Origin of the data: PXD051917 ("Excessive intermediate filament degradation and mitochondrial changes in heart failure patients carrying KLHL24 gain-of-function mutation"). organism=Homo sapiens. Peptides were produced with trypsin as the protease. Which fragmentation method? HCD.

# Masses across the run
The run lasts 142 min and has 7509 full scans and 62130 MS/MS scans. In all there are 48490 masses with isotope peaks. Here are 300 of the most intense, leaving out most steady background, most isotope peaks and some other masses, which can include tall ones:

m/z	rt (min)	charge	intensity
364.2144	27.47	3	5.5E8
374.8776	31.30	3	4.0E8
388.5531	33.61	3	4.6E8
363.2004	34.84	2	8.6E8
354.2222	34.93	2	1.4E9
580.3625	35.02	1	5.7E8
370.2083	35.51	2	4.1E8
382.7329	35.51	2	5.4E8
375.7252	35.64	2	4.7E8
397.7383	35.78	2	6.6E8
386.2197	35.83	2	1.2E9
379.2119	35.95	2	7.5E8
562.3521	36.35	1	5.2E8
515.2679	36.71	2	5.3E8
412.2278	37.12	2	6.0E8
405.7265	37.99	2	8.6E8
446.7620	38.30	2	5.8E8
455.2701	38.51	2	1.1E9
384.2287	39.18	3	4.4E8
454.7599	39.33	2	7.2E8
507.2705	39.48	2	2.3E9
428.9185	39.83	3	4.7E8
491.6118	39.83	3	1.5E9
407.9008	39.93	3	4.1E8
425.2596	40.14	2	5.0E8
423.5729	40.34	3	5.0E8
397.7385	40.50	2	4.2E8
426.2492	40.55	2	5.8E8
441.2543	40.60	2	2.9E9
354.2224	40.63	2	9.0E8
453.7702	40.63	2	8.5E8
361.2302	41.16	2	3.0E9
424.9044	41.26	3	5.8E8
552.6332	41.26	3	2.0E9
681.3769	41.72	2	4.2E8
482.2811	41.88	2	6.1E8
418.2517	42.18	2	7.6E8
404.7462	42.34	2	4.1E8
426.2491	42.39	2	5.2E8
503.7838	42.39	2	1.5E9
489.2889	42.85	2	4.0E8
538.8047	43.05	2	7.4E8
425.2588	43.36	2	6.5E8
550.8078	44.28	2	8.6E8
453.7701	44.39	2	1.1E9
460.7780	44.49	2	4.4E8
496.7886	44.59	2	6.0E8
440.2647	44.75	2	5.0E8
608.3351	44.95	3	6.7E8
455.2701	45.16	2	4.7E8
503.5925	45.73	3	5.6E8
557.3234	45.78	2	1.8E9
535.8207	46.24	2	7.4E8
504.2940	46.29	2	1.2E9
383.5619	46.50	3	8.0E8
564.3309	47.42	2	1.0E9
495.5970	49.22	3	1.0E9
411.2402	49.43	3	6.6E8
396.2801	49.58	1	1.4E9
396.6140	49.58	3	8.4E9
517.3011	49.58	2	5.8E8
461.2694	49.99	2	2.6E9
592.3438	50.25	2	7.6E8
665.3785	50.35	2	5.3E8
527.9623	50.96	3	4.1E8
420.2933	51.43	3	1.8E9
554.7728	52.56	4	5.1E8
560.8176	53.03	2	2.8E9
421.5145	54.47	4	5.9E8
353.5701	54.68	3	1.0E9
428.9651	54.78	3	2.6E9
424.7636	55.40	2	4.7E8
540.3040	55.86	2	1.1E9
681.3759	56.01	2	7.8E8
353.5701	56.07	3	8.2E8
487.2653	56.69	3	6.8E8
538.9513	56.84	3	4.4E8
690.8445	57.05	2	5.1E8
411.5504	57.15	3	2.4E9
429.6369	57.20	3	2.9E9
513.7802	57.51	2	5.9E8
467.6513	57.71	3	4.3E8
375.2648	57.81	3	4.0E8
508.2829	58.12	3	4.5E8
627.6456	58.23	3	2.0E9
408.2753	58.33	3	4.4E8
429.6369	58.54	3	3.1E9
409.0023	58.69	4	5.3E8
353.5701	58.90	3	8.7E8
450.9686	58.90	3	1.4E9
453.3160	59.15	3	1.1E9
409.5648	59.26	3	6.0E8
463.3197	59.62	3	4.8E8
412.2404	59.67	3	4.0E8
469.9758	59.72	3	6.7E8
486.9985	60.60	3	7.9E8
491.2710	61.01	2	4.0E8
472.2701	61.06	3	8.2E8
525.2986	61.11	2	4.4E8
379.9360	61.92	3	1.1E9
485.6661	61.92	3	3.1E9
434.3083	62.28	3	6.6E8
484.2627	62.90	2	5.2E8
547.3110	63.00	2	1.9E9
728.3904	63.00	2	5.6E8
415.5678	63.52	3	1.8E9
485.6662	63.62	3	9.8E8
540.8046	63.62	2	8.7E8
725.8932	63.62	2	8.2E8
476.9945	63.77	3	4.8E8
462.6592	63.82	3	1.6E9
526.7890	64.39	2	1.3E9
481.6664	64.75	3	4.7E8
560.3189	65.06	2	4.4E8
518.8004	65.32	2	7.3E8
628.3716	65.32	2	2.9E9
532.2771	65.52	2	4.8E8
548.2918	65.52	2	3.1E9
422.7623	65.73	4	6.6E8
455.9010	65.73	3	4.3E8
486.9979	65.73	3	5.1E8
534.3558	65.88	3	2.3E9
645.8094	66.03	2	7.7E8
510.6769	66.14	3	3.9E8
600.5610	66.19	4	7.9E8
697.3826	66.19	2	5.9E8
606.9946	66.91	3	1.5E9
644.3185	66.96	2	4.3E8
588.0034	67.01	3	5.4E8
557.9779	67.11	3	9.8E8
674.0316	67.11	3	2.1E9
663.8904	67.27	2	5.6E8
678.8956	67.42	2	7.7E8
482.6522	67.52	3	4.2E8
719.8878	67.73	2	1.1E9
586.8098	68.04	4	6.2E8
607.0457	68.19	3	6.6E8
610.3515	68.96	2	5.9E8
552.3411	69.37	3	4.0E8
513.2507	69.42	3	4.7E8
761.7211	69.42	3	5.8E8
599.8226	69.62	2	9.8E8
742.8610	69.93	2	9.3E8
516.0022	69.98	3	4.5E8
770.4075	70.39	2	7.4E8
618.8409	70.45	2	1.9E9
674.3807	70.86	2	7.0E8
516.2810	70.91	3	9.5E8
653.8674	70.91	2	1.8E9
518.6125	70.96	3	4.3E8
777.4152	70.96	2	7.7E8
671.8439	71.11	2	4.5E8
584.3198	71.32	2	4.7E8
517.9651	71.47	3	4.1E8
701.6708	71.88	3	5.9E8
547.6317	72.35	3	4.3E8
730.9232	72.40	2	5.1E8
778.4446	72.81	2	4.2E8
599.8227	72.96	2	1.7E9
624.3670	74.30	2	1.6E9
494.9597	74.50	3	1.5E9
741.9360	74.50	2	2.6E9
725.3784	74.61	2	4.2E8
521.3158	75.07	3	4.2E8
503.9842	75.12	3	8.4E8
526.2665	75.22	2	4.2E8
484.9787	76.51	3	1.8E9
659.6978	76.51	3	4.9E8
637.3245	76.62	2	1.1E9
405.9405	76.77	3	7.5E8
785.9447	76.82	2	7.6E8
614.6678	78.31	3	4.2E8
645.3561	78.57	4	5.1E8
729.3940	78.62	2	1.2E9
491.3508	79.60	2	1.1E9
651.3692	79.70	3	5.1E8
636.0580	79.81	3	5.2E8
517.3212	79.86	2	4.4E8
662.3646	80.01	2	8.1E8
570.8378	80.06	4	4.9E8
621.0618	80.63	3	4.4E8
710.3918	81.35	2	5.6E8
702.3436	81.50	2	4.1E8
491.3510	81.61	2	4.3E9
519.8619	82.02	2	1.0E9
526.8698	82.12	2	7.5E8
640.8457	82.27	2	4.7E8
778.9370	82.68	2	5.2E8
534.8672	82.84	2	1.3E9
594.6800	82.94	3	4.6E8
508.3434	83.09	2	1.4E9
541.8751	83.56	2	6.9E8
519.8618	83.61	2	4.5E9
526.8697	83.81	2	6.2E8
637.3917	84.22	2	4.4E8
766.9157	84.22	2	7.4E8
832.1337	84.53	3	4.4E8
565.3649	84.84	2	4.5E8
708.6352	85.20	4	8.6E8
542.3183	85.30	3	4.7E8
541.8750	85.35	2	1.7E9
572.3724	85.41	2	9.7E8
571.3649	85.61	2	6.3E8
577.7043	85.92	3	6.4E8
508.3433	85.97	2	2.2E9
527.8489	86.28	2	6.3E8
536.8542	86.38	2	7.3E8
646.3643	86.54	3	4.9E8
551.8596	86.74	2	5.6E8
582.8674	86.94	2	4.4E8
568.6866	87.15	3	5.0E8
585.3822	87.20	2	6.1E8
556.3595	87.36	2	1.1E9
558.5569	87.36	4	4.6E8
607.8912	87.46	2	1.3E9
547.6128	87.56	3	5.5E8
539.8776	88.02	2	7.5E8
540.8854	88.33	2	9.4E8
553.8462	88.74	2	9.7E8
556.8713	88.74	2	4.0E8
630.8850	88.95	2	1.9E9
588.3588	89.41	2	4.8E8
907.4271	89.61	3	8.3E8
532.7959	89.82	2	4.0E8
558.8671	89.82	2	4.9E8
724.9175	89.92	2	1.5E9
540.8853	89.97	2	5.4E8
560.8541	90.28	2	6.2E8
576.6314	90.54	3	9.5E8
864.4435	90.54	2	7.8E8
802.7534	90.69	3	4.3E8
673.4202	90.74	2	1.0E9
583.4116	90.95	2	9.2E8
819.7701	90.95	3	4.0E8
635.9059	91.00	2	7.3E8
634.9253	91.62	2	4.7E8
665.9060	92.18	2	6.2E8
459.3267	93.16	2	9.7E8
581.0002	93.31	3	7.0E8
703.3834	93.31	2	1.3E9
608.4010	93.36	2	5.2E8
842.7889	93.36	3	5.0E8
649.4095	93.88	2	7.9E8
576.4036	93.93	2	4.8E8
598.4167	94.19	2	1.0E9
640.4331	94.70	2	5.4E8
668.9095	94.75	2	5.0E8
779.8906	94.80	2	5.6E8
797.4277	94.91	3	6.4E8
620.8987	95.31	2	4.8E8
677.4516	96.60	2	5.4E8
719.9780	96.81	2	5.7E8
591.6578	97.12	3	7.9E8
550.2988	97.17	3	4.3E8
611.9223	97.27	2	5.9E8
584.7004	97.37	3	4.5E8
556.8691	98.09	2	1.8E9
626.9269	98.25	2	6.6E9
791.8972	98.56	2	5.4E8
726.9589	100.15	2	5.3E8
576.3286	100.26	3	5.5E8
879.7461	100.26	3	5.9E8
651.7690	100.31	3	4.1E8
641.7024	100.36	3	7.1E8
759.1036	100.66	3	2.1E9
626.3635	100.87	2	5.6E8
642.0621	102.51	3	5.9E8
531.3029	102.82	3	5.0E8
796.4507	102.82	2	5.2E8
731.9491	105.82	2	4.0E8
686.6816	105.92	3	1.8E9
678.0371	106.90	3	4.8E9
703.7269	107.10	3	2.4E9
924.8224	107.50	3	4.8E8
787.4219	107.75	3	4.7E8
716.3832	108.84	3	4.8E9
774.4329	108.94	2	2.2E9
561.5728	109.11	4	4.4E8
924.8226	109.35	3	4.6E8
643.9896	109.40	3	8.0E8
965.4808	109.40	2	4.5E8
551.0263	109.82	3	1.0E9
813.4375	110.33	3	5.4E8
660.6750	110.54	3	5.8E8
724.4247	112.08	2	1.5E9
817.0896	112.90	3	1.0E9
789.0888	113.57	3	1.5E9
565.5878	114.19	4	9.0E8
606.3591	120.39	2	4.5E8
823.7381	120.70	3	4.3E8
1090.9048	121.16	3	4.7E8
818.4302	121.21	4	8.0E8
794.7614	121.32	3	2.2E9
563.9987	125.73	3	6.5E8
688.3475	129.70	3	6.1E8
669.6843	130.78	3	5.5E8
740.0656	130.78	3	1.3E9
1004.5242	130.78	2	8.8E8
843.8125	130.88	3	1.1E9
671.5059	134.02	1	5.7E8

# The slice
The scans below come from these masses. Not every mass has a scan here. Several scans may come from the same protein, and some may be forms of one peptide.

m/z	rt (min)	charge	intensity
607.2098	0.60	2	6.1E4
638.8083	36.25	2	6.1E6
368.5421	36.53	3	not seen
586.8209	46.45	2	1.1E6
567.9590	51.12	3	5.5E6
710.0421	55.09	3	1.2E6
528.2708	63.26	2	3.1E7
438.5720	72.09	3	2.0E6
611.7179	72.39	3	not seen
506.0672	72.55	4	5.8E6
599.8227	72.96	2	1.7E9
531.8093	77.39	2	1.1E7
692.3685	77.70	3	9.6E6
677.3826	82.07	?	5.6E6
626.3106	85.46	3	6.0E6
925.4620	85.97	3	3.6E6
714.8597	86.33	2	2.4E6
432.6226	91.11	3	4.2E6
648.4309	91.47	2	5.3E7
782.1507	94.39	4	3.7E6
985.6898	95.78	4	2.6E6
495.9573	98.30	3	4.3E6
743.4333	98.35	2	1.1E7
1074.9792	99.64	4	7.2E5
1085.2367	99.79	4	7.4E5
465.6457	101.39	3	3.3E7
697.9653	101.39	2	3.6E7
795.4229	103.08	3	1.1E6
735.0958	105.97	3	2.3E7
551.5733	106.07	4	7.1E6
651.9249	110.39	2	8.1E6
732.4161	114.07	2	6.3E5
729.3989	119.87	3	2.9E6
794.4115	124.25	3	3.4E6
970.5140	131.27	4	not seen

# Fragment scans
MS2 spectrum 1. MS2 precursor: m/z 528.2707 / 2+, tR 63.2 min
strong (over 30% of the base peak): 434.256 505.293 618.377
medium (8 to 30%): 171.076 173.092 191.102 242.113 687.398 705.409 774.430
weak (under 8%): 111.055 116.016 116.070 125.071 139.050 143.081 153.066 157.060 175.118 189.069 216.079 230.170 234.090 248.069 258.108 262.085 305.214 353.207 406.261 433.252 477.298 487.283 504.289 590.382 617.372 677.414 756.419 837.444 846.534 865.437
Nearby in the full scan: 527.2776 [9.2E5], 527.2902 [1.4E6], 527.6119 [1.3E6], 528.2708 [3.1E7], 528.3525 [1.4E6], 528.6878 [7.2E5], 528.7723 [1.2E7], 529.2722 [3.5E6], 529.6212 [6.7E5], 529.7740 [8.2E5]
Likeliest peptide: [TMTpro]-EALSC[Carbamidomethyl]TA - 0.95
Protein: Inactive hydroxysteroid dehydrogenase-like protein 1 (HSDL1, Q3SXM5)
Matched peaks:
b2 505.293
b3 618.377
b1 434.256
y2 191.102
b4 705.409
b4-H2O 687.398
y2-H2O 173.092
a3 590.382
a2 477.298
int C[Carbamidomethyl]T-CO 234.090
a4 677.414
a1 406.261
whole tag 305.214
int C[Carbamidomethyl]T 262.085
a5 837.444
int SC[Carbamidomethyl] 248.069
b2-H2O 487.283
b5 865.437

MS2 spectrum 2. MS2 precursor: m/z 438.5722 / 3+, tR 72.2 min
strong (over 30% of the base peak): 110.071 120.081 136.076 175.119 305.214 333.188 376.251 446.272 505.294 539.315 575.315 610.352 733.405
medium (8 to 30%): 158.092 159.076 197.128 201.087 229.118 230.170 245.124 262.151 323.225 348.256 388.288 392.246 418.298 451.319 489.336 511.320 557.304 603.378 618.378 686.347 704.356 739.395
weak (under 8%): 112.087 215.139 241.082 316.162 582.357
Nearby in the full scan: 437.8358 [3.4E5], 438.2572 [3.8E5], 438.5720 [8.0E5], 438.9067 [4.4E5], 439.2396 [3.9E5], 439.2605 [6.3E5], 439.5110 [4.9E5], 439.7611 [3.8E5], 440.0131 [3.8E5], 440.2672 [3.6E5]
Likeliest peptide: [TMTpro]-AYAEELASR - 0.99
Protein: Inactive hydroxysteroid dehydrogenase-like protein 1 (HSDL1, Q3SXM5)
Matched peaks:
b1 376.251
b2 539.315
y3 333.188
imm Y 136.076
whole tag 305.214
y1 175.119
y4 446.272
b3 610.352
y5 575.315
a1 348.256
y2-NH3 245.124
y2 262.151
a2 511.320
b4 739.395
y1-NH3 158.092
y6 704.356
y5-H2O 557.304
y6-H2O 686.347
int AE 201.087
int AS 159.076
y3-NH3 316.162
imm R-NH3 112.087
a3 582.357

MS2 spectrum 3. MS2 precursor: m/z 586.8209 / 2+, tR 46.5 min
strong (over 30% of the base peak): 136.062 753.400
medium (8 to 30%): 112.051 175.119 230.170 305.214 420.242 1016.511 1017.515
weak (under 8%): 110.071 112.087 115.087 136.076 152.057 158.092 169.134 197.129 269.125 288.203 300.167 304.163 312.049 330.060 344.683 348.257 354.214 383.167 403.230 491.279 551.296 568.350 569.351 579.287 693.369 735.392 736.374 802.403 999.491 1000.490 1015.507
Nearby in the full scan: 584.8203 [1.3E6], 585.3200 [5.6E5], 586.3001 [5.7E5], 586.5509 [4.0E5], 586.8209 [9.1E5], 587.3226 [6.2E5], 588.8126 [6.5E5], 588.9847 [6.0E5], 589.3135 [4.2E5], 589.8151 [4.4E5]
Likeliest peptide: [TMTpro]-DPGGGGGPVR - 0.90
Protein: Interferon regulatory factor 2-binding protein 1 (IRF2BP1, Q8IU81)
Matched peaks:
y9 753.400
y1 175.119
b1 420.242
whole tag 305.214
y9-NH3 736.374
b7 802.403
y1-NH3 158.092
y3-NH3 354.214
imm R-NH3 112.087
int PGGGGG 383.167
y7++ 300.167
int PV-CO 169.134
int PGGG 269.125
int PV 197.129

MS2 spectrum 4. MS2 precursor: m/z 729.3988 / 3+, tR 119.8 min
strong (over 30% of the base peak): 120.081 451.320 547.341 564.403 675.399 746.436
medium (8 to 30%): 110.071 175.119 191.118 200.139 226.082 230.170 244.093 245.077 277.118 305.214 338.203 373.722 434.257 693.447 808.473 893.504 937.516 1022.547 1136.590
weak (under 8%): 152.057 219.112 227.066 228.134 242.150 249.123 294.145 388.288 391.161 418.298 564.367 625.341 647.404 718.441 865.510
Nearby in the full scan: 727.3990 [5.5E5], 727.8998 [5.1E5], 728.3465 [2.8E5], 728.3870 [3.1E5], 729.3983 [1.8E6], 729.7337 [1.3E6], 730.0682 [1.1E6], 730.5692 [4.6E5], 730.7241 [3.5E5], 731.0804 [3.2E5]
Likeliest peptide: [TMTpro]-ELQAFENIEDEIK[TMTpro] - 0.99
Protein: Calsequestrin-1 (CASQ1, P31415)
Matched peaks:
imm F 120.081
b4 746.436
y1 451.320
b3 675.399
b2 547.341
y2 564.403
b1 434.257
b5 893.504
b6 1022.547
y4 808.473
b7 1136.590
int FE 277.118
y5 937.516
int NI-CO 200.139
y3 693.447
whole tag 305.214
int EN 244.093
int EN-H2O 226.082
int AF-CO 191.118
int ED 245.077
int AF 219.112
a4 718.441
a3 647.404
int NI 228.134
int LQ 242.150
int ED-H2O 227.066
int FEN 391.161
a5 865.510
int FE-CO 249.123

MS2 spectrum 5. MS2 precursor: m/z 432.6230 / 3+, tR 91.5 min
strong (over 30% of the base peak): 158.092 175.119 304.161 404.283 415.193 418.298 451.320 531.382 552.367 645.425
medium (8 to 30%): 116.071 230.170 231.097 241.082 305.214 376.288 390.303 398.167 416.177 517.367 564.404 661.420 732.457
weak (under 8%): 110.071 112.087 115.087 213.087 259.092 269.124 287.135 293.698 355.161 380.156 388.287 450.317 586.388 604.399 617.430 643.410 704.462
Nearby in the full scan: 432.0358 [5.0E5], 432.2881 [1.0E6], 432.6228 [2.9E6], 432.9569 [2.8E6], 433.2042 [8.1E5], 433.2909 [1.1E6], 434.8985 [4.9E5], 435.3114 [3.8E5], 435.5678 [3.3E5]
Likeliest peptide: [TMTpro]-VLSGALK[TMTpro] - 0.99
Protein: Ethylmalonyl-CoA decarboxylase (ECHDC1, Q9NTX5)
Matched peaks:
y1 451.320
b1 404.283
b4 661.420
whole tag 305.214
y2 564.404
b5 732.457
b2 517.367
a1 376.288
y3-H2O 617.430
b3 604.399
a5 704.462
b4-H2O 643.410
b3-H2O 586.388

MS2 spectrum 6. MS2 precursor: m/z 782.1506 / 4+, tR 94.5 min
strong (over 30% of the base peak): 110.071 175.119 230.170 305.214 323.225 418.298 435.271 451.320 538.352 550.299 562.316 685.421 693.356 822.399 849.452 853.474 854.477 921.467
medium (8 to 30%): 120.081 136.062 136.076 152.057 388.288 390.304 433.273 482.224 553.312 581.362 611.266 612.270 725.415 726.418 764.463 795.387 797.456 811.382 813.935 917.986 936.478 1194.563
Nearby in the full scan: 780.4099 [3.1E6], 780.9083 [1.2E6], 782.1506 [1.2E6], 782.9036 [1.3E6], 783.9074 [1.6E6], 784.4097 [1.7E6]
Likeliest peptide: [TMTpro]-QEMEVQNQHAK[TMTpro]EESLADDLFR - 0.99
Protein: Nibrin (NBN, O60934)
Matched peaks:
imm H 110.071
b4 822.399
y1 175.119
whole tag 305.214
b2 562.316
y3 435.271
y7 849.452
y4 550.299
b3 693.356
b5 921.467
y13++ 917.986
imm F 120.081
b1 433.273
y10 1194.563
y8 936.478
y11++ 813.935

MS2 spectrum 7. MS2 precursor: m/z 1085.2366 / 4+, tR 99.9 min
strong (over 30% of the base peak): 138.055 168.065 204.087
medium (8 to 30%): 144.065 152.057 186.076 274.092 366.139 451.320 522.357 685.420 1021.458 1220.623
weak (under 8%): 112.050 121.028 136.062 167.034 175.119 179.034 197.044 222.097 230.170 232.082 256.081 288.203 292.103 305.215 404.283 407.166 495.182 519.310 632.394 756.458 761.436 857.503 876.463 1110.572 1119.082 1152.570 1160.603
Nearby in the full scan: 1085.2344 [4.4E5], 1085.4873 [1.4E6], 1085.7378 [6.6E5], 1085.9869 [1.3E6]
Likeliest peptide: [TMTpro]-VDLEDFENNTAYAK[TMTpro], glycosylated (about 2101 Da of glycan, composition uncertain) - 0.90
Protein: Microfibril-associated glycoprotein 4 (MFAP4, P55083)
Matched peaks:
oxonium HexNAc fragment 138.055
oxonium HexNAc 204.087
oxonium HexNAc-2H2O 168.065
oxonium HexNAc-H2O 186.076
oxonium NeuAc-H2O 274.092
oxonium HexHexNAc 366.139
y1 451.320
oxonium HexNAc fragment 144.065
y2 522.357
Y1++ 1220.623
y3 685.420
oxonium NeuAc 292.103
Y0++ 1119.082
b5 876.463
b2 519.310
y4 756.458
b1 404.283
b4 761.436
whole tag 305.215
b7 1152.570
y5 857.503
b3 632.394

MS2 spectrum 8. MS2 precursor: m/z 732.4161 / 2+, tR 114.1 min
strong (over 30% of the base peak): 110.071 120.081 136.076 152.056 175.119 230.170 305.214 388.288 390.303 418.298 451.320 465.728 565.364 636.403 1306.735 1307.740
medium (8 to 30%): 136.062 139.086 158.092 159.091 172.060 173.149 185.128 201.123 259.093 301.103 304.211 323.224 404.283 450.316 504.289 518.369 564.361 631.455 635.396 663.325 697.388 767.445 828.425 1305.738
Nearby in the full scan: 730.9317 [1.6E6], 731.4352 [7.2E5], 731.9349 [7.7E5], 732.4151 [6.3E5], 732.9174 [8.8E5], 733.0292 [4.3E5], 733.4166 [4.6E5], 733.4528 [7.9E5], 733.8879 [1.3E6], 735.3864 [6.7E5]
Likeliest peptide: [TMTpro]-IFAMMDK[TMTpro] - 0.99
Protein: Neuronal calcium sensor 1 (NCS1, P62166)
Matched peaks:
y1 451.320
b1 418.298
whole tag 305.214
imm F 120.081
b2 565.364
a1 390.303
b3 636.403
b4 767.445
y4 828.425
y3 697.388

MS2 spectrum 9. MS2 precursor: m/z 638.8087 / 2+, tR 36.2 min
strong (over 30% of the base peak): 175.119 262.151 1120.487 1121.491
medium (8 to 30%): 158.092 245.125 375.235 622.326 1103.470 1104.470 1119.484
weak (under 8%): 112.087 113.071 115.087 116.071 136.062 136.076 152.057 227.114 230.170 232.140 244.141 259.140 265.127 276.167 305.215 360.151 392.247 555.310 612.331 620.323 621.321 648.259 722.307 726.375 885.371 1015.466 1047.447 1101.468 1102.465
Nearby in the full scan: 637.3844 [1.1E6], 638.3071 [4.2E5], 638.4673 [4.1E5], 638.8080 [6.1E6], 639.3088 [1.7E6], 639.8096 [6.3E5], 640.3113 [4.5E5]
Likeliest peptide: [TMTpro]-SYGNSSDSR - 0.99
Protein: Selenoprotein K (SELENOK, Q9Y6D0)
Matched peaks:
y2 262.151
y1 175.119
y1-NH3 158.092
y2-NH3 245.125
b1 392.247
b7 1015.466
imm R-NH3 112.087
imm Y 136.076
b4 726.375
b3 612.331
b2 555.310
y7 722.307
y8 885.371
whole tag 305.215
y2-H2O 244.141
y3-NH3 360.151
y6-NH3 648.259

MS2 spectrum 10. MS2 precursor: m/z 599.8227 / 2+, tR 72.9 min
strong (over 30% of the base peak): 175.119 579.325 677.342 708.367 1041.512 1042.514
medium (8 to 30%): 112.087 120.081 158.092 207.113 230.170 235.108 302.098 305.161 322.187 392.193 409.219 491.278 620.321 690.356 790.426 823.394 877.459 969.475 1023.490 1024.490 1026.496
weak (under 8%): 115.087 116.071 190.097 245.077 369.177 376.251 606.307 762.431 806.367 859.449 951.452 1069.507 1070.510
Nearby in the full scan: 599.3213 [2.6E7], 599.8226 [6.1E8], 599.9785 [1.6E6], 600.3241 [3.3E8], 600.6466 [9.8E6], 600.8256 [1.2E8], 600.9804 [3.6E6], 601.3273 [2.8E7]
Likeliest peptide: [TMTpro]-ADEGISFR - 0.99
Protein: Peroxiredoxin-1 (PRDX1, Q06830)
Matched peaks:
y6 708.367
y1 175.119
y5 579.325
b4 677.342
imm F 120.081
int SF-CO 207.113
b2 491.278
y1-NH3 158.092
y3-NH3 392.193
y2-NH3 305.161
int DEG 302.098
b5 790.426
int SF 235.108
y7 823.394
imm R-NH3 112.087
y2 322.187
b6 877.459
y6-H2O 690.356
b3 620.321
y3 409.219
b1 376.251
b6-H2O 859.449
a5 762.431
y7-NH3 806.367
int DE 245.077

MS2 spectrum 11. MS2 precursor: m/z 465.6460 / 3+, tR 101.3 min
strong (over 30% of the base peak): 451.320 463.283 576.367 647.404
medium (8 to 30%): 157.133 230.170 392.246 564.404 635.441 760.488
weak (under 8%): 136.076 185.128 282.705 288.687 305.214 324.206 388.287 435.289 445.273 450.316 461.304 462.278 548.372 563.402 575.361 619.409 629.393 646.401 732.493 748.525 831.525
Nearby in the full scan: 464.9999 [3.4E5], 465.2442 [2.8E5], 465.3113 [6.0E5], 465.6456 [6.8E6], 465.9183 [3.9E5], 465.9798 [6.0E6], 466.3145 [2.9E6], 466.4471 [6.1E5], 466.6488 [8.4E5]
Likeliest peptide: [TMTpro]-SALALAIK[TMTpro] - 0.99
Protein: Proteasome subunit alpha type-4 (PSMA4, P25789)
Matched peaks:
b4 647.404
y1 451.320
b3 576.367
b2 463.283
y2 564.404
int AL-CO 157.133
y3 635.441
b5 760.488
b1 392.246
a3 548.372
a4 619.409
whole tag 305.214
int AL 185.128
b6 831.525
a2 435.289
b2-H2O 445.273
y2++ 282.705
a5 732.493
y4 748.525
b4-H2O 629.393

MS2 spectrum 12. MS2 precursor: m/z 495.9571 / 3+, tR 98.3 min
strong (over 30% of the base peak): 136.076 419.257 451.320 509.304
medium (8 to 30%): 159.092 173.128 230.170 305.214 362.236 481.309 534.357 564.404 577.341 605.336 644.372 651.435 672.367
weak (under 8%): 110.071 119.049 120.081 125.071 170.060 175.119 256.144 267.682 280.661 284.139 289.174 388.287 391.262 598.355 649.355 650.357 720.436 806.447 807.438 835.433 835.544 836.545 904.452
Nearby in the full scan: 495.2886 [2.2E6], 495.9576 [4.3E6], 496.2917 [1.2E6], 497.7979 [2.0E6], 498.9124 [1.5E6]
Likeliest peptide: [TMTpro]-GFYYSLK[TMTpro] - 0.99
Protein: Microfibril-associated glycoprotein 4 (MFAP4, P55083)
Matched peaks:
imm Y 136.076
y1 451.320
b2 509.304
b3 672.367
b1 362.236
a3 644.372
a2 481.309
whole tag 305.214
y3 651.435
y2 564.404
imm F 120.081
a4 807.438
b5-H2O 904.452
b4 835.433

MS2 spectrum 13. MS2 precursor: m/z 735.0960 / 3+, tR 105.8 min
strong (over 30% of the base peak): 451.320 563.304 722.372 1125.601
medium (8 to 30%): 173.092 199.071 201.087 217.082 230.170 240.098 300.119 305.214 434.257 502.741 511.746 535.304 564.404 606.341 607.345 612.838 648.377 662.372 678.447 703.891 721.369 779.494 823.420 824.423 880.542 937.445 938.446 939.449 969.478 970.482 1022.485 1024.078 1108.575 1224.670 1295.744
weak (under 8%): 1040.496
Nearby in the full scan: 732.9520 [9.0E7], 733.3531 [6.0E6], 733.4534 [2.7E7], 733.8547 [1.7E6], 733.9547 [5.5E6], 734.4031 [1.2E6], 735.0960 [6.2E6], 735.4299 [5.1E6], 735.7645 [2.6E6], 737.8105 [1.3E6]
Likeliest peptide: [TMTpro]-FRGPFTDVVTTNLK[TMTpro] - 0.99
Protein: Vesicle-associated membrane protein-associated protein B/C (VAPB, O95292)
Matched peaks:
b7++ 563.304
y1 451.320
b7 1125.601
b8++ 612.838
y2 564.404
b9++ 662.372
y5 880.542
whole tag 305.214
int TD-H2O 199.071
y3 678.447
b3-NH3 648.377
int TD 217.082
y4 779.494
b10-H2O++ 703.891
b8 1224.670
b7-NH3 1108.575

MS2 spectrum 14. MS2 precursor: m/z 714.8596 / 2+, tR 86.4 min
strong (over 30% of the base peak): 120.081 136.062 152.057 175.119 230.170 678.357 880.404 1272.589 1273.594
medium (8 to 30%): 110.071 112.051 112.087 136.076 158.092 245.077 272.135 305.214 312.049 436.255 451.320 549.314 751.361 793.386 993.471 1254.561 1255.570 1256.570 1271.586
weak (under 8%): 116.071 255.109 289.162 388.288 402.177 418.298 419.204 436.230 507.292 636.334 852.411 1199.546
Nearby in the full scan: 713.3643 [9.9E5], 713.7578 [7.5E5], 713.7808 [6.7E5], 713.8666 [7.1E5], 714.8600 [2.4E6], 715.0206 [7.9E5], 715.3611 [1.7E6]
Likeliest peptide: [TMTpro]-MAEDELFNR - 0.99
Protein: Nuclear pore complex protein Nup107 (NUP107, P57740)
Matched peaks:
y5 678.357
y1 175.119
imm F 120.081
b5 880.404
y4 549.314
whole tag 305.214
b4 751.361
imm R-NH3 112.087
y2-NH3 272.135
b1 436.255
y6 793.386
y1-NH3 158.092
int ED 245.077
b3 636.334
a5 852.411
b2 507.292
y2 289.162
y3-NH3 419.204
y3 436.230

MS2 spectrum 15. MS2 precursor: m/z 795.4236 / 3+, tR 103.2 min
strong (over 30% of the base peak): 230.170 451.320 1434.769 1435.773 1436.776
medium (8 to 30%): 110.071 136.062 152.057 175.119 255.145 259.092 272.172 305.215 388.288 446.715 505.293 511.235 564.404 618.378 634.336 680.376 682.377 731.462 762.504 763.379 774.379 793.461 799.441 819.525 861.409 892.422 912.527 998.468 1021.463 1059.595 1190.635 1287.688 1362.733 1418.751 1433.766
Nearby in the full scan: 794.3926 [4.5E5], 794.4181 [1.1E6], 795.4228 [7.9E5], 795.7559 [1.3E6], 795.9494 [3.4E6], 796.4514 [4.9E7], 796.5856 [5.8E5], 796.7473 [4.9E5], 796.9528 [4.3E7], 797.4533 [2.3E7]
Likeliest peptide: [TMTpro]-EAEEEEASC[Carbamidomethyl]LLGPTLK[TMTpro] - 0.99
Protein: Taperin (TPRN, Q4KMQ1)
Matched peaks:
y1 451.320
b4 763.379
whole tag 305.215
b5 892.422
y5 819.525
b3 634.336
y4 762.504
y2 564.404
b6 1021.463
b2 505.293
Likely also present: [TMTpro]-AELLVTDINDHSPEFPER, 3+, precursor 796.08. Ions: y1 175.119, b3 618.378, b4 731.462, y6 774.379, y7 861.409, y8 998.468

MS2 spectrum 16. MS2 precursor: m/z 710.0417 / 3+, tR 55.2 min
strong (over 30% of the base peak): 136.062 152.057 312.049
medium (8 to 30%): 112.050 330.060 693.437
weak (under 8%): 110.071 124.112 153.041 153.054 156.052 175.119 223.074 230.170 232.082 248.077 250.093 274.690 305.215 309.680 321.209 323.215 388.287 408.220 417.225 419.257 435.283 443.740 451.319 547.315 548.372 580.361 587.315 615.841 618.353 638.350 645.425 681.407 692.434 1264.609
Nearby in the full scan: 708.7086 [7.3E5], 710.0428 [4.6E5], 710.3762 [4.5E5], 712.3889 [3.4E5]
Likeliest peptide: [TMTpro]-GGQAQSAASGAEQTEK[TMTpro] - 0.90
Protein: Zinc finger and BTB domain-containing protein 17 (ZBTB17, Q13105)
Matched peaks:
y1 451.319
b4 618.353
b3 547.315
whole tag 305.215
b2 419.257
y3 681.407
y2 580.361

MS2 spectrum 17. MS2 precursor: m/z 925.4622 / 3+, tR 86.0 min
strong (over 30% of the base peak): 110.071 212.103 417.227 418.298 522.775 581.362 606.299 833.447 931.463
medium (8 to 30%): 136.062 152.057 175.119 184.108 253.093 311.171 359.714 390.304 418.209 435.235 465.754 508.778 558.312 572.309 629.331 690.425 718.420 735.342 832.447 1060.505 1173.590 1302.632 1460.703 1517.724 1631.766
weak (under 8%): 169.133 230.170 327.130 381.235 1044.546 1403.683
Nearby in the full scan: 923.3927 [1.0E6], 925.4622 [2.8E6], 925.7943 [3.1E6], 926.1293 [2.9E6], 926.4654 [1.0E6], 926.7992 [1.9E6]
Likeliest peptide: [TMTpro]-LYHDPNVNGGTELEPVEGNPYR - 0.99
Protein: Nuclear pore complex protein Nup107 (NUP107, P57740)
Matched peaks:
y8 931.463
b4++ 417.227
b4 833.447
b2 581.362
b6++ 522.775
imm H 110.071
int PN 212.103
y5 606.299
b1 418.298
b3 718.420
y9 1060.505
y10 1173.590
y3-NH3 418.209
y14 1517.724
y15 1631.766
b7++ 572.309
y1 175.119
b3++ 359.714
y3 435.235
y6 735.342
b5++ 465.754
int HD 253.093
int PNV 311.171
a3 690.425
int PN-CO 184.108
y11 1302.632
b8++ 629.331
y13 1460.703
a1 390.304
int DPN 327.130
b6 1044.546
y12 1403.683

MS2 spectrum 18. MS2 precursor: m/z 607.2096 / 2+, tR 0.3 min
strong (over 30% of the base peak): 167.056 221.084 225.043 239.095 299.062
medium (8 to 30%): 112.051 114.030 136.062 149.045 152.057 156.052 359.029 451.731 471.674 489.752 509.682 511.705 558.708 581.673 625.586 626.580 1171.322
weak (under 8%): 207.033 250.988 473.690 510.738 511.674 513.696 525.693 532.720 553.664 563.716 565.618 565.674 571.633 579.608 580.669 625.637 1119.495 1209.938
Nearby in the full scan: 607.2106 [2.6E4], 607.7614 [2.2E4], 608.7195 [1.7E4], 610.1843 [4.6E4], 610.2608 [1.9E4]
Likeliest peptide: not identified

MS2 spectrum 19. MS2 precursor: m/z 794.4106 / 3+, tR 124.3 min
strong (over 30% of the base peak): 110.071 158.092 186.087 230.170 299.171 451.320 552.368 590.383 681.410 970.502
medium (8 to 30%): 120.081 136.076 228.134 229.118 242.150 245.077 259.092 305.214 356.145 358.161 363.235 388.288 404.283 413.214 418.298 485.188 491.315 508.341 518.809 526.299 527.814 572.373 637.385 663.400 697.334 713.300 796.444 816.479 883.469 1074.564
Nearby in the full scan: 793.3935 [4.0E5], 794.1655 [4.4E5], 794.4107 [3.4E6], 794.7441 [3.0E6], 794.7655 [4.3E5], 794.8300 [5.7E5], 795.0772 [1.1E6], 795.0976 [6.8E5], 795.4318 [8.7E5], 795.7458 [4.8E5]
Likeliest peptide: NALNIGMVEEVLQSSDETK[TMTpro] - 0.99
Protein: Ethylmalonyl-CoA decarboxylase (ECHDC1, Q9NTX5)
Matched peaks:
y1 451.320
y2 552.368
b3 299.171
b2 186.087
y6 970.502
a2 158.092
y3 681.410
b4 413.214
y5 883.469
int VEE 358.161
int EE 259.092
whole tag 305.214
int VE 229.118
y4 796.444
int LN 228.134
int LQ 242.150
b5 526.299
b7-NH3 697.334
y3-H2O 663.400
int DE 245.077

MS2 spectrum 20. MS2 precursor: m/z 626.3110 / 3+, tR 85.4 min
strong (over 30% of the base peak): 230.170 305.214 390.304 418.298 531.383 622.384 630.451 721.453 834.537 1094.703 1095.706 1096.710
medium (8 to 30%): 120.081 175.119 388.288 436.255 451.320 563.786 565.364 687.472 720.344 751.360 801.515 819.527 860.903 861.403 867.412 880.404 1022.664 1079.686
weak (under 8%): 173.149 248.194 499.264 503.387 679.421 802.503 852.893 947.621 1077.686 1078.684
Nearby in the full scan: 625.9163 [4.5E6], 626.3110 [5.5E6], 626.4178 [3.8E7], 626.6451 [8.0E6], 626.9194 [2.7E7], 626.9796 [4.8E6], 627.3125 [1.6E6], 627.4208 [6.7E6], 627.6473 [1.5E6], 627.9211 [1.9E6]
Compared with scan 14, this peptide measures about 448.21 Da heavier. Shared peaks include scan 14's b1, b4, b5 and y1.
Likeliest peptide: [TMTpro]-MAEDELFNRYER - 0.90
Protein: Nuclear pore complex protein Nup107 (NUP107, P57740)
Matched peaks:
whole tag 305.214
y1 175.119
y8++ 563.786
y6-NH3 867.412
imm F 120.081
b5 880.404
y5-NH3 720.344
b4 751.360
b1 436.255
y7++ 499.264

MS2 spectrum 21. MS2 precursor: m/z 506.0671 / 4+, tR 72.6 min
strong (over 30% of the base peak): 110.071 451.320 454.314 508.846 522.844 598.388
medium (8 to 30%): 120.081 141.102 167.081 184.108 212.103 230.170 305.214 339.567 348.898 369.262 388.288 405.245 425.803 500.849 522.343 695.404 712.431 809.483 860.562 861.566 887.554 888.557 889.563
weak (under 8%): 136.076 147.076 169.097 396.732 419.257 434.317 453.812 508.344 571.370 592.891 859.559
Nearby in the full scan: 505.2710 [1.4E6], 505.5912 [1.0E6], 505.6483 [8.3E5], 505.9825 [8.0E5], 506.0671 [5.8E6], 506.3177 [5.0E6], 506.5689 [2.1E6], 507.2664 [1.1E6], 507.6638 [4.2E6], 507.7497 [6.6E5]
Likeliest peptide: [TMTpro]-K[TMTpro]IGHPAPNFK[TMTpro] - 0.99
Protein: Peroxiredoxin-1 (PRDX1, Q06830)
Matched peaks:
b4++ 522.844
b3++ 454.314
imm H 110.071
y1 451.320
y2 598.388
int PN 212.103
y3 712.431
y4 809.483
whole tag 305.214
y4++ 405.245
int PA-CO 141.102
b2++ 425.803
imm F 120.081
b1++ 369.262
y3-NH3 695.404
b4+++ 348.898
int PN-CO 184.108
y4-NH3++ 396.732
b5++ 571.370
int PA 169.097

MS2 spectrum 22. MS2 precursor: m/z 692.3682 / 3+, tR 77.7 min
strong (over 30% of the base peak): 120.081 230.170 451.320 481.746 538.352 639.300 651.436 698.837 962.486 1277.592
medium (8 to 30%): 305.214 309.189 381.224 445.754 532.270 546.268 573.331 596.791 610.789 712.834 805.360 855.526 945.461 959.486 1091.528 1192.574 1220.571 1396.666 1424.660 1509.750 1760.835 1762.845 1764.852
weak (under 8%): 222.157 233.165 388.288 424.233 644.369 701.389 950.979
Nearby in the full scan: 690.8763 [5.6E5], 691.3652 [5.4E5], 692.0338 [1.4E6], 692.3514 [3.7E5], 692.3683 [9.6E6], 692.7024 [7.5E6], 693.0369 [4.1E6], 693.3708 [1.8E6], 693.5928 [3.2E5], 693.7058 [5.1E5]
Likeliest peptide: [TMTpro]-REAGEDEEGFLSK[TMTpro] - 0.99
Protein: DnaJ homolog subfamily A member 3, mitochondrial (DNAJA3, Q96EY1)
Matched peaks:
y2 538.352
imm F 120.081
b6++ 481.746
b9++ 639.300
y3 651.436
y1 451.320
b6 962.486
b9 1277.592
a10 1396.666
b10++ 712.834
b8++ 610.789
b7++ 546.268
b10 1424.660
whole tag 305.214
b8 1220.571
y5 855.526
a8 1192.574
b7 1091.528
b6-NH3 945.461
b2-NH3 573.331
b3-NH3 644.369
b5++ 424.233
b4-NH3 701.389

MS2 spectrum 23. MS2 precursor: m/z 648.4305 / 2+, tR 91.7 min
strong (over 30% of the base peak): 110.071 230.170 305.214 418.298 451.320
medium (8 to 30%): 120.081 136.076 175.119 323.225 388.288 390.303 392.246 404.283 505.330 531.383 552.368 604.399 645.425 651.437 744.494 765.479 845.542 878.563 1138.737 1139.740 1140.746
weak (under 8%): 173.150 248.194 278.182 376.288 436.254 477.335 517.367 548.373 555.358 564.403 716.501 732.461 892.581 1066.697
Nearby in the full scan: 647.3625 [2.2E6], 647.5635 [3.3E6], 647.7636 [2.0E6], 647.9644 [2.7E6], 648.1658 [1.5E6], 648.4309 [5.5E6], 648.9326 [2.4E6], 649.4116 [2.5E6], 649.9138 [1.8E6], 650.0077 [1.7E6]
The same neutral mass as scan 5, at another charge and at about the same time. The peaks in common include that scan's b1, b2, b3, b5, y1 and y2.
Likeliest peptide: [TMTpro]-VLSGALK[TMTpro] - 0.75; else something else - 0.25
Protein: Ethylmalonyl-CoA decarboxylase (ECHDC1, Q9NTX5), if the peptide is right
Matched peaks:
y1 451.320
whole tag 305.214
b3 604.399
b1 404.283
b6 845.542
y2 564.403
a1 376.288
b2 517.367
b5 732.461
y6 892.581

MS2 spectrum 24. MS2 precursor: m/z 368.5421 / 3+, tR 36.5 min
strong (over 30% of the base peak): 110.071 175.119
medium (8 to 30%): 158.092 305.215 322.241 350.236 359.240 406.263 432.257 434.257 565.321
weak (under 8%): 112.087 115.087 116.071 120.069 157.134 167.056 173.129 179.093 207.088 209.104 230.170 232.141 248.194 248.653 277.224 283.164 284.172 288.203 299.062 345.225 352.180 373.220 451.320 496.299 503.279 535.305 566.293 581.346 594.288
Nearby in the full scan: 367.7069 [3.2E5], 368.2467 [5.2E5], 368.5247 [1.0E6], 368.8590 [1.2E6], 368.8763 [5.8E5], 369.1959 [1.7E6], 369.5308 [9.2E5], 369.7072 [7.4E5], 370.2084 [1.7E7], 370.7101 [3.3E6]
Likeliest peptide: [TMTpro]-ETHSIGR - 0.99
Protein: Ester hydrolase C11orf54 (C11orf54, Q9H0W9)
Matched peaks:
imm H 110.071
y1 175.119
b1 434.257
whole tag 305.215
y4 432.257
y1-NH3 158.092
a1 406.263
imm R-NH3 112.087
y2 232.141
b2 535.305
y3 345.225

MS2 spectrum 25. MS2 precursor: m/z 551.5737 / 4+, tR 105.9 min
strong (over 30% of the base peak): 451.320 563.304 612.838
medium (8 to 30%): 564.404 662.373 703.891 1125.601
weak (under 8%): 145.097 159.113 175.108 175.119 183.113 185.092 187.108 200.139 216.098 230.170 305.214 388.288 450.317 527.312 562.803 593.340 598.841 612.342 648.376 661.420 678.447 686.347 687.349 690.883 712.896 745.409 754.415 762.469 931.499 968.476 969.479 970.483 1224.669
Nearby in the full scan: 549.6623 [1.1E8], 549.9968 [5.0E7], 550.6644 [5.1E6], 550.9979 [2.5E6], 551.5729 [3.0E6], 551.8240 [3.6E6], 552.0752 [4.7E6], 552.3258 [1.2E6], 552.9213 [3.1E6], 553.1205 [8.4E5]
The same neutral mass as scan 13, in a different charge state and at about the same time. Shared peaks include scan 13's b7, b7++, b8, b8++, b9++, y1, y2 and y3.
Likeliest peptide: [TMTpro]-FRGPFTDVVTTNLK[TMTpro] - 0.99
Protein: Vesicle-associated membrane protein-associated protein B/C (VAPB, O95292)
Matched peaks:
b7++ 563.304
y1 451.320
b8++ 612.838
b9++ 662.373
y2 564.404
b10-H2O++ 703.891
b7 1125.601
y3-NH3 661.420
b3-NH3 648.376
y3 678.447
whole tag 305.214
b10++ 712.896
b8 1224.669
int TN 216.098
b11-H2O++ 754.415

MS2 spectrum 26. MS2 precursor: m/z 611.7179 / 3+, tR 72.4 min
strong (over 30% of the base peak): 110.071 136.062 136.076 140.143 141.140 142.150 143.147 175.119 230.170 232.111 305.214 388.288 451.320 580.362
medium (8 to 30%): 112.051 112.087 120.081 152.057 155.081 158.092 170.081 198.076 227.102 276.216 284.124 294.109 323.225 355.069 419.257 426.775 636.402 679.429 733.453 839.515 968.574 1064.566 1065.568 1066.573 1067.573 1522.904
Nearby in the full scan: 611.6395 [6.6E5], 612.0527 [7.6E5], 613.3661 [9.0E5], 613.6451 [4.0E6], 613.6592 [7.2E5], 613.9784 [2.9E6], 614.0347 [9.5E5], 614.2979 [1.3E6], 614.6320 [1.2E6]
Likeliest peptide: [TMTpro]-K[TMTpro]VTYPGAGK[TMTpro] - 0.90
Protein: Nibrin (NBN, O60934)
Matched peaks:
y1 451.320
whole tag 305.214
imm Y 136.076
y5 733.453
y4 636.402

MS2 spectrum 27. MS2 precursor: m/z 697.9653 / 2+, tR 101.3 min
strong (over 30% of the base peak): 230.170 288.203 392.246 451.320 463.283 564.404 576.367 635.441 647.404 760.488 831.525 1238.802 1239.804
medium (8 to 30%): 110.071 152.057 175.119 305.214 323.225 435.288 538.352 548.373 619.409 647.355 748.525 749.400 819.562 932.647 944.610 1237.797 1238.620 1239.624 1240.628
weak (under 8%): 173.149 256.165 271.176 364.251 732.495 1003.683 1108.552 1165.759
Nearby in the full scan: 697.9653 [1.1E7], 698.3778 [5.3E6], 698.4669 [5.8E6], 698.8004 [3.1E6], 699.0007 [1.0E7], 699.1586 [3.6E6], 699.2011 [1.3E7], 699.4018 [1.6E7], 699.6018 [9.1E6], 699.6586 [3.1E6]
Same neutral mass as scan 11, in a different charge state and at about the same time. Recurring here: scan 11's b3, b4, b5, b6, y1, y2, y3 and y4.
Likeliest peptide: [TMTpro]-SALALAIK[TMTpro] - 0.99
Protein: Proteasome subunit alpha type-4 (PSMA4, P25789)
Matched peaks:
b4 647.404
y1 451.320
b5 760.488
b3 576.367
b6 831.525
b2 463.283
y2 564.404
y3 635.441
b1 392.246
whole tag 305.214
y4 748.525
b7 944.610
y5 819.562
a3 548.373
y6 932.647
a2 435.288
a4 619.409
a1 364.251
a5 732.495
int ALA 256.165
y7 1003.683

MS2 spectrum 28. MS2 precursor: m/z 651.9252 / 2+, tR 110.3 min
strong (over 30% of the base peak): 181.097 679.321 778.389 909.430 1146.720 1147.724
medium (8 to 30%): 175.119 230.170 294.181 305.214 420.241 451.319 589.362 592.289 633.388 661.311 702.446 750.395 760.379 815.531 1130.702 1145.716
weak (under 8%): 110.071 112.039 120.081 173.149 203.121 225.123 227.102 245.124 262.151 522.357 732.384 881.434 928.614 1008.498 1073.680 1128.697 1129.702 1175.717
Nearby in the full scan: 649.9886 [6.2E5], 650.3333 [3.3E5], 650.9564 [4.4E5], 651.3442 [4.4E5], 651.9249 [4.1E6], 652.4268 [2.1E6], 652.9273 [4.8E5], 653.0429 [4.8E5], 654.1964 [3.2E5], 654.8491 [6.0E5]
Likeliest peptide: [TMTpro]-GLNIILISR - 0.90
Protein: Inactive hydroxysteroid dehydrogenase-like protein 1 (HSDL1, Q3SXM5)
Matched peaks:
b4 702.446
y1 175.119
b3 589.362
whole tag 305.214
b5 815.531
b6 928.614
y2-NH3 245.124
y2 262.151

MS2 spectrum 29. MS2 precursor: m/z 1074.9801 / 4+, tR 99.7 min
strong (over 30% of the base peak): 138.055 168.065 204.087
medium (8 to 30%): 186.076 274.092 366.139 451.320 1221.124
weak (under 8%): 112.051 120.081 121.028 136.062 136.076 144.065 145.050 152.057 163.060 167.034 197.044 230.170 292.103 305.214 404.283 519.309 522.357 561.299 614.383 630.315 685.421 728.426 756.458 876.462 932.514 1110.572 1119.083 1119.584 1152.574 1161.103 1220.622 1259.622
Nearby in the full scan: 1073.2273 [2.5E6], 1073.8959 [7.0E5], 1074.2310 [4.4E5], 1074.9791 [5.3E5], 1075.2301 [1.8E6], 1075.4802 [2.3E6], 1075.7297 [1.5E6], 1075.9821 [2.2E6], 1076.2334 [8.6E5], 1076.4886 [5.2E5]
Likeliest peptide: [TMTpro]-VDLEDFENNTAYAK[TMTpro] carrying about 2060 Da of N-glycan of unsettled composition - 0.90
Protein: Microfibril-associated glycoprotein 4 (MFAP4, P55083)
Matched peaks:
oxonium HexNAc fragment 138.055
oxonium HexNAc 204.087
oxonium HexNAc-2H2O 168.065
oxonium HexHexNAc 366.139
oxonium HexNAc-H2O 186.076
oxonium NeuAc-H2O 274.092
y1 451.320
Y1++ isotope 1221.124
y2 522.357
oxonium HexNAc fragment 144.065
Y0++ isotope 1119.584
y3 685.421
Y1++ 1220.622
b5 876.462
oxonium NeuAc 292.103
b2 519.309
y4 756.458
imm Y 136.076
Y0++ 1119.083
b3-H2O 614.383
b1 404.283
imm F 120.081
whole tag 305.214
b7 1152.574

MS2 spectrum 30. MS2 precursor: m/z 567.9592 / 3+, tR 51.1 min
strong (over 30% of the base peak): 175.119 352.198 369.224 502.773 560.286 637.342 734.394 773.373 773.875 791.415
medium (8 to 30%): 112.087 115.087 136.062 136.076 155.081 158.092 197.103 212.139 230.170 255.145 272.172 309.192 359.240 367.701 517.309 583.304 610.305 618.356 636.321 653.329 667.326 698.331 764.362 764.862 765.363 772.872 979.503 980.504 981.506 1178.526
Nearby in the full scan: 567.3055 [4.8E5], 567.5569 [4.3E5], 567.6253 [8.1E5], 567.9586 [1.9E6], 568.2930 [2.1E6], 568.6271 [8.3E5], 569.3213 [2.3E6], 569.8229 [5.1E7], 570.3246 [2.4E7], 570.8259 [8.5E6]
Likeliest peptide: [TMTpro]-YDDGRGPPGNPPR - 0.99
Protein: Selenoprotein K (SELENOK, Q9Y6D0)
Matched peaks:
y10++ 502.773
y8 791.415
y1 175.119
y3-NH3 352.198
y11++ 560.286
y6 637.342
y3 369.224
y7 734.394
y2-NH3 255.145
b3 698.331
b10++ 667.326
imm R-NH3 112.087
b2 583.304
imm Y 136.076
y7++ 367.701
int GP 155.081
y2 272.172
y1-NH3 158.092
b9++ 610.305

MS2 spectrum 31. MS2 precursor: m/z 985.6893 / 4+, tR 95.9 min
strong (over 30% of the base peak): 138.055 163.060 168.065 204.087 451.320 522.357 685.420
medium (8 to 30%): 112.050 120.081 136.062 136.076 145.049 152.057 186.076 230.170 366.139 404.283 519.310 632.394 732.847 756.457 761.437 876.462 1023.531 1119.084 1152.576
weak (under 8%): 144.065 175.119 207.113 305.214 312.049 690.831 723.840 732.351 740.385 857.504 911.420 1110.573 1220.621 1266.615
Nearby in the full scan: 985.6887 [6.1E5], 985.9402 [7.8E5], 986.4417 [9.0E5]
Likeliest peptide: [TMTpro]-VDLEDFEN[Glycan:HexNAc2Hex8]NTAYAK[TMTpro] - 0.90
Protein: Microfibril-associated glycoprotein 4 (MFAP4, P55083)
Matched peaks:
oxonium HexNAc 204.087
oxonium HexNAc fragment 138.055
y2 522.357
y3 685.420
y1 451.320
oxonium HexNAc-2H2O 168.065
b5 876.462
oxonium HexNAc-H2O 186.076
y4 756.457
imm F 120.081
imm Y 136.076
b4 761.437
b2 519.310
b7 1152.576
b6 1023.531
Y0++ 1119.084
oxonium HexHexNAc 366.139
b1 404.283
b3 632.394
oxonium HexNAc fragment 144.065
whole tag 305.214
Y1++ 1220.621
y5 857.504
b8 1266.615

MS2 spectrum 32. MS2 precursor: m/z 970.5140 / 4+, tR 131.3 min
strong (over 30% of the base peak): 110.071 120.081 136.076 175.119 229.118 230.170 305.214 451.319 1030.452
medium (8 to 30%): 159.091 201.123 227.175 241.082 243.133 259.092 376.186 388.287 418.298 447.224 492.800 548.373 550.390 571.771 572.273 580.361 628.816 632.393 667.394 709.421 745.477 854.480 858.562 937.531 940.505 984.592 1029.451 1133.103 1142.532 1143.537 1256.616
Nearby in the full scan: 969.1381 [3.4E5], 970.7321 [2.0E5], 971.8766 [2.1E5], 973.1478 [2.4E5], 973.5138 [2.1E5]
Likeliest peptide: [TMTpro]-LYQVEYAMEAIGHAGTC[Carbamidomethyl]LGILANDGVLLAAERR - 0.60; else something else - 0.40
Protein: Proteasome subunit alpha type-4 (PSMA4, P25789), if the peptide is right
Matched peaks:
imm Y 136.076
imm H 110.071
whole tag 305.214
y1 175.119
b5 937.531
b3 709.421
b1 418.298
y9 984.592
y9++ 492.800

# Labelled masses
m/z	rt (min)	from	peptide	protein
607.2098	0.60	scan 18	unknown	-
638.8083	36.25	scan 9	[TMTpro]-SYGNSSDSR	SELENOK
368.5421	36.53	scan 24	[TMTpro]-ETHSIGR	C11orf54
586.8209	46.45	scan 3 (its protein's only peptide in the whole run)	[TMTpro]-DPGGGGGPVR	IRF2BP1 (rests on one peptide)
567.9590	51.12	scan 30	[TMTpro]-YDDGRGPPGNPPR	SELENOK
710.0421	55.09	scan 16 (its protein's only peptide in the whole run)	[TMTpro]-GGQAQSAASGAEQTEK[TMTpro]	ZBTB17 (rests on one peptide)
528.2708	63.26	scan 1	[TMTpro]-EALSC[Carbamidomethyl]TA	HSDL1
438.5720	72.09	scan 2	[TMTpro]-AYAEELASR	HSDL1
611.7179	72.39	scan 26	[TMTpro]-K[TMTpro]VTYPGAGK[TMTpro]	NBN
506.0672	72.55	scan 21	[TMTpro]-K[TMTpro]IGHPAPNFK[TMTpro]	PRDX1
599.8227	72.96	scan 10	[TMTpro]-ADEGISFR	PRDX1
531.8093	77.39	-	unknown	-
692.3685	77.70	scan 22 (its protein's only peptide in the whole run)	[TMTpro]-REAGEDEEGFLSK[TMTpro]	DNAJA3 (rests on one peptide)
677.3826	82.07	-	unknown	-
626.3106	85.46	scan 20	[TMTpro]-MAEDELFNRYER	NUP107
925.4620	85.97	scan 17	[TMTpro]-LYHDPNVNGGTELEPVEGNPYR	NUP107
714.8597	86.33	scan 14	[TMTpro]-MAEDELFNR	NUP107
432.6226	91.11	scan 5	[TMTpro]-VLSGALK[TMTpro]	ECHDC1
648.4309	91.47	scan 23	[TMTpro]-VLSGALK[TMTpro] (uncertain)	ECHDC1, if the peptide is right
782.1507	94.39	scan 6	[TMTpro]-QEMEVQNQHAK[TMTpro]EESLADDLFR	NBN
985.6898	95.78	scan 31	[TMTpro]-VDLEDFEN[Glycan:HexNAc2Hex8]NTAYAK[TMTpro]	MFAP4
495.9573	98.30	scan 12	[TMTpro]-GFYYSLK[TMTpro]	MFAP4
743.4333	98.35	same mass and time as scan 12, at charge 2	[TMTpro]-GFYYSLK[TMTpro]	MFAP4
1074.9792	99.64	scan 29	[TMTpro]-VDLEDFENNTAYAK[TMTpro], glycosylated (about 2060 Da of glycan, composition uncertain)	MFAP4
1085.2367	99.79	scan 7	[TMTpro]-VDLEDFENNTAYAK[TMTpro] plus an N-glycan near 2101 Da; its composition is open	MFAP4
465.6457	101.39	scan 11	[TMTpro]-SALALAIK[TMTpro]	PSMA4
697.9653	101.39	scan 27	[TMTpro]-SALALAIK[TMTpro]	PSMA4
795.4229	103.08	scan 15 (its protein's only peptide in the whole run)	[TMTpro]-EAEEEEASC[Carbamidomethyl]LLGPTLK[TMTpro]	TPRN (rests on one peptide)
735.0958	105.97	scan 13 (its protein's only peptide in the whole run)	[TMTpro]-FRGPFTDVVTTNLK[TMTpro]	VAPB (rests on one peptide)
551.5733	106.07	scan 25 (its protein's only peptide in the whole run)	[TMTpro]-FRGPFTDVVTTNLK[TMTpro]	VAPB (rests on one peptide)
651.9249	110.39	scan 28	[TMTpro]-GLNIILISR	HSDL1
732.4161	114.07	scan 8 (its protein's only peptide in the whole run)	[TMTpro]-IFAMMDK[TMTpro]	NCS1 (rests on one peptide)
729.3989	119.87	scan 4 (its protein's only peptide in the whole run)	[TMTpro]-ELQAFENIEDEIK[TMTpro]	CASQ1 (rests on one peptide)
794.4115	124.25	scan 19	NALNIGMVEEVLQSSDETK[TMTpro]	ECHDC1
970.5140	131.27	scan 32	[TMTpro]-LYQVEYAMEAIGHAGTC[Carbamidomethyl]LGILANDGVLLAAERR (uncertain)	PSMA4, if the peptide is right

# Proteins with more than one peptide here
- Scans 1, 2 and 28: 3 peptides of Inactive hydroxysteroid dehydrogenase-like protein 1 (HSDL1, Q3SXM5). These scans cover residues 82-99 and 324-330 of its 330 residues.
- Scans 5 and 19: 2 peptides of Ethylmalonyl-CoA decarboxylase (ECHDC1, Q9NTX5). These scans cover residues 211-217 and 222-240 of its 307 residues. Scan 23 may belong here too.
- Scans 6 and 26: 2 peptides of Nibrin (NBN, O60934). These scans cover residues 690-698 and 725-745 of its 754 residues.
- Scans 7, 12, 29 and 31: 2 peptides of Microfibril-associated glycoprotein 4 (MFAP4, P55083). These scans cover residues 130-143 and 240-246 of its 255 residues.
- Scans 9 and 30: 2 peptides of Selenoprotein K (SELENOK, Q9Y6D0). These scans cover residues 51-72 of its 94 residues.
- Scans 10 and 21: 2 peptides of Peroxiredoxin-1 (PRDX1, Q06830). These scans cover residues 7-16 and 121-128 of its 199 residues.
- Scans 14, 17 and 20: 3 peptides of Nuclear pore complex protein Nup107 (NUP107, P57740). These scans cover residues 383-404 and 414-425 of its 925 residues.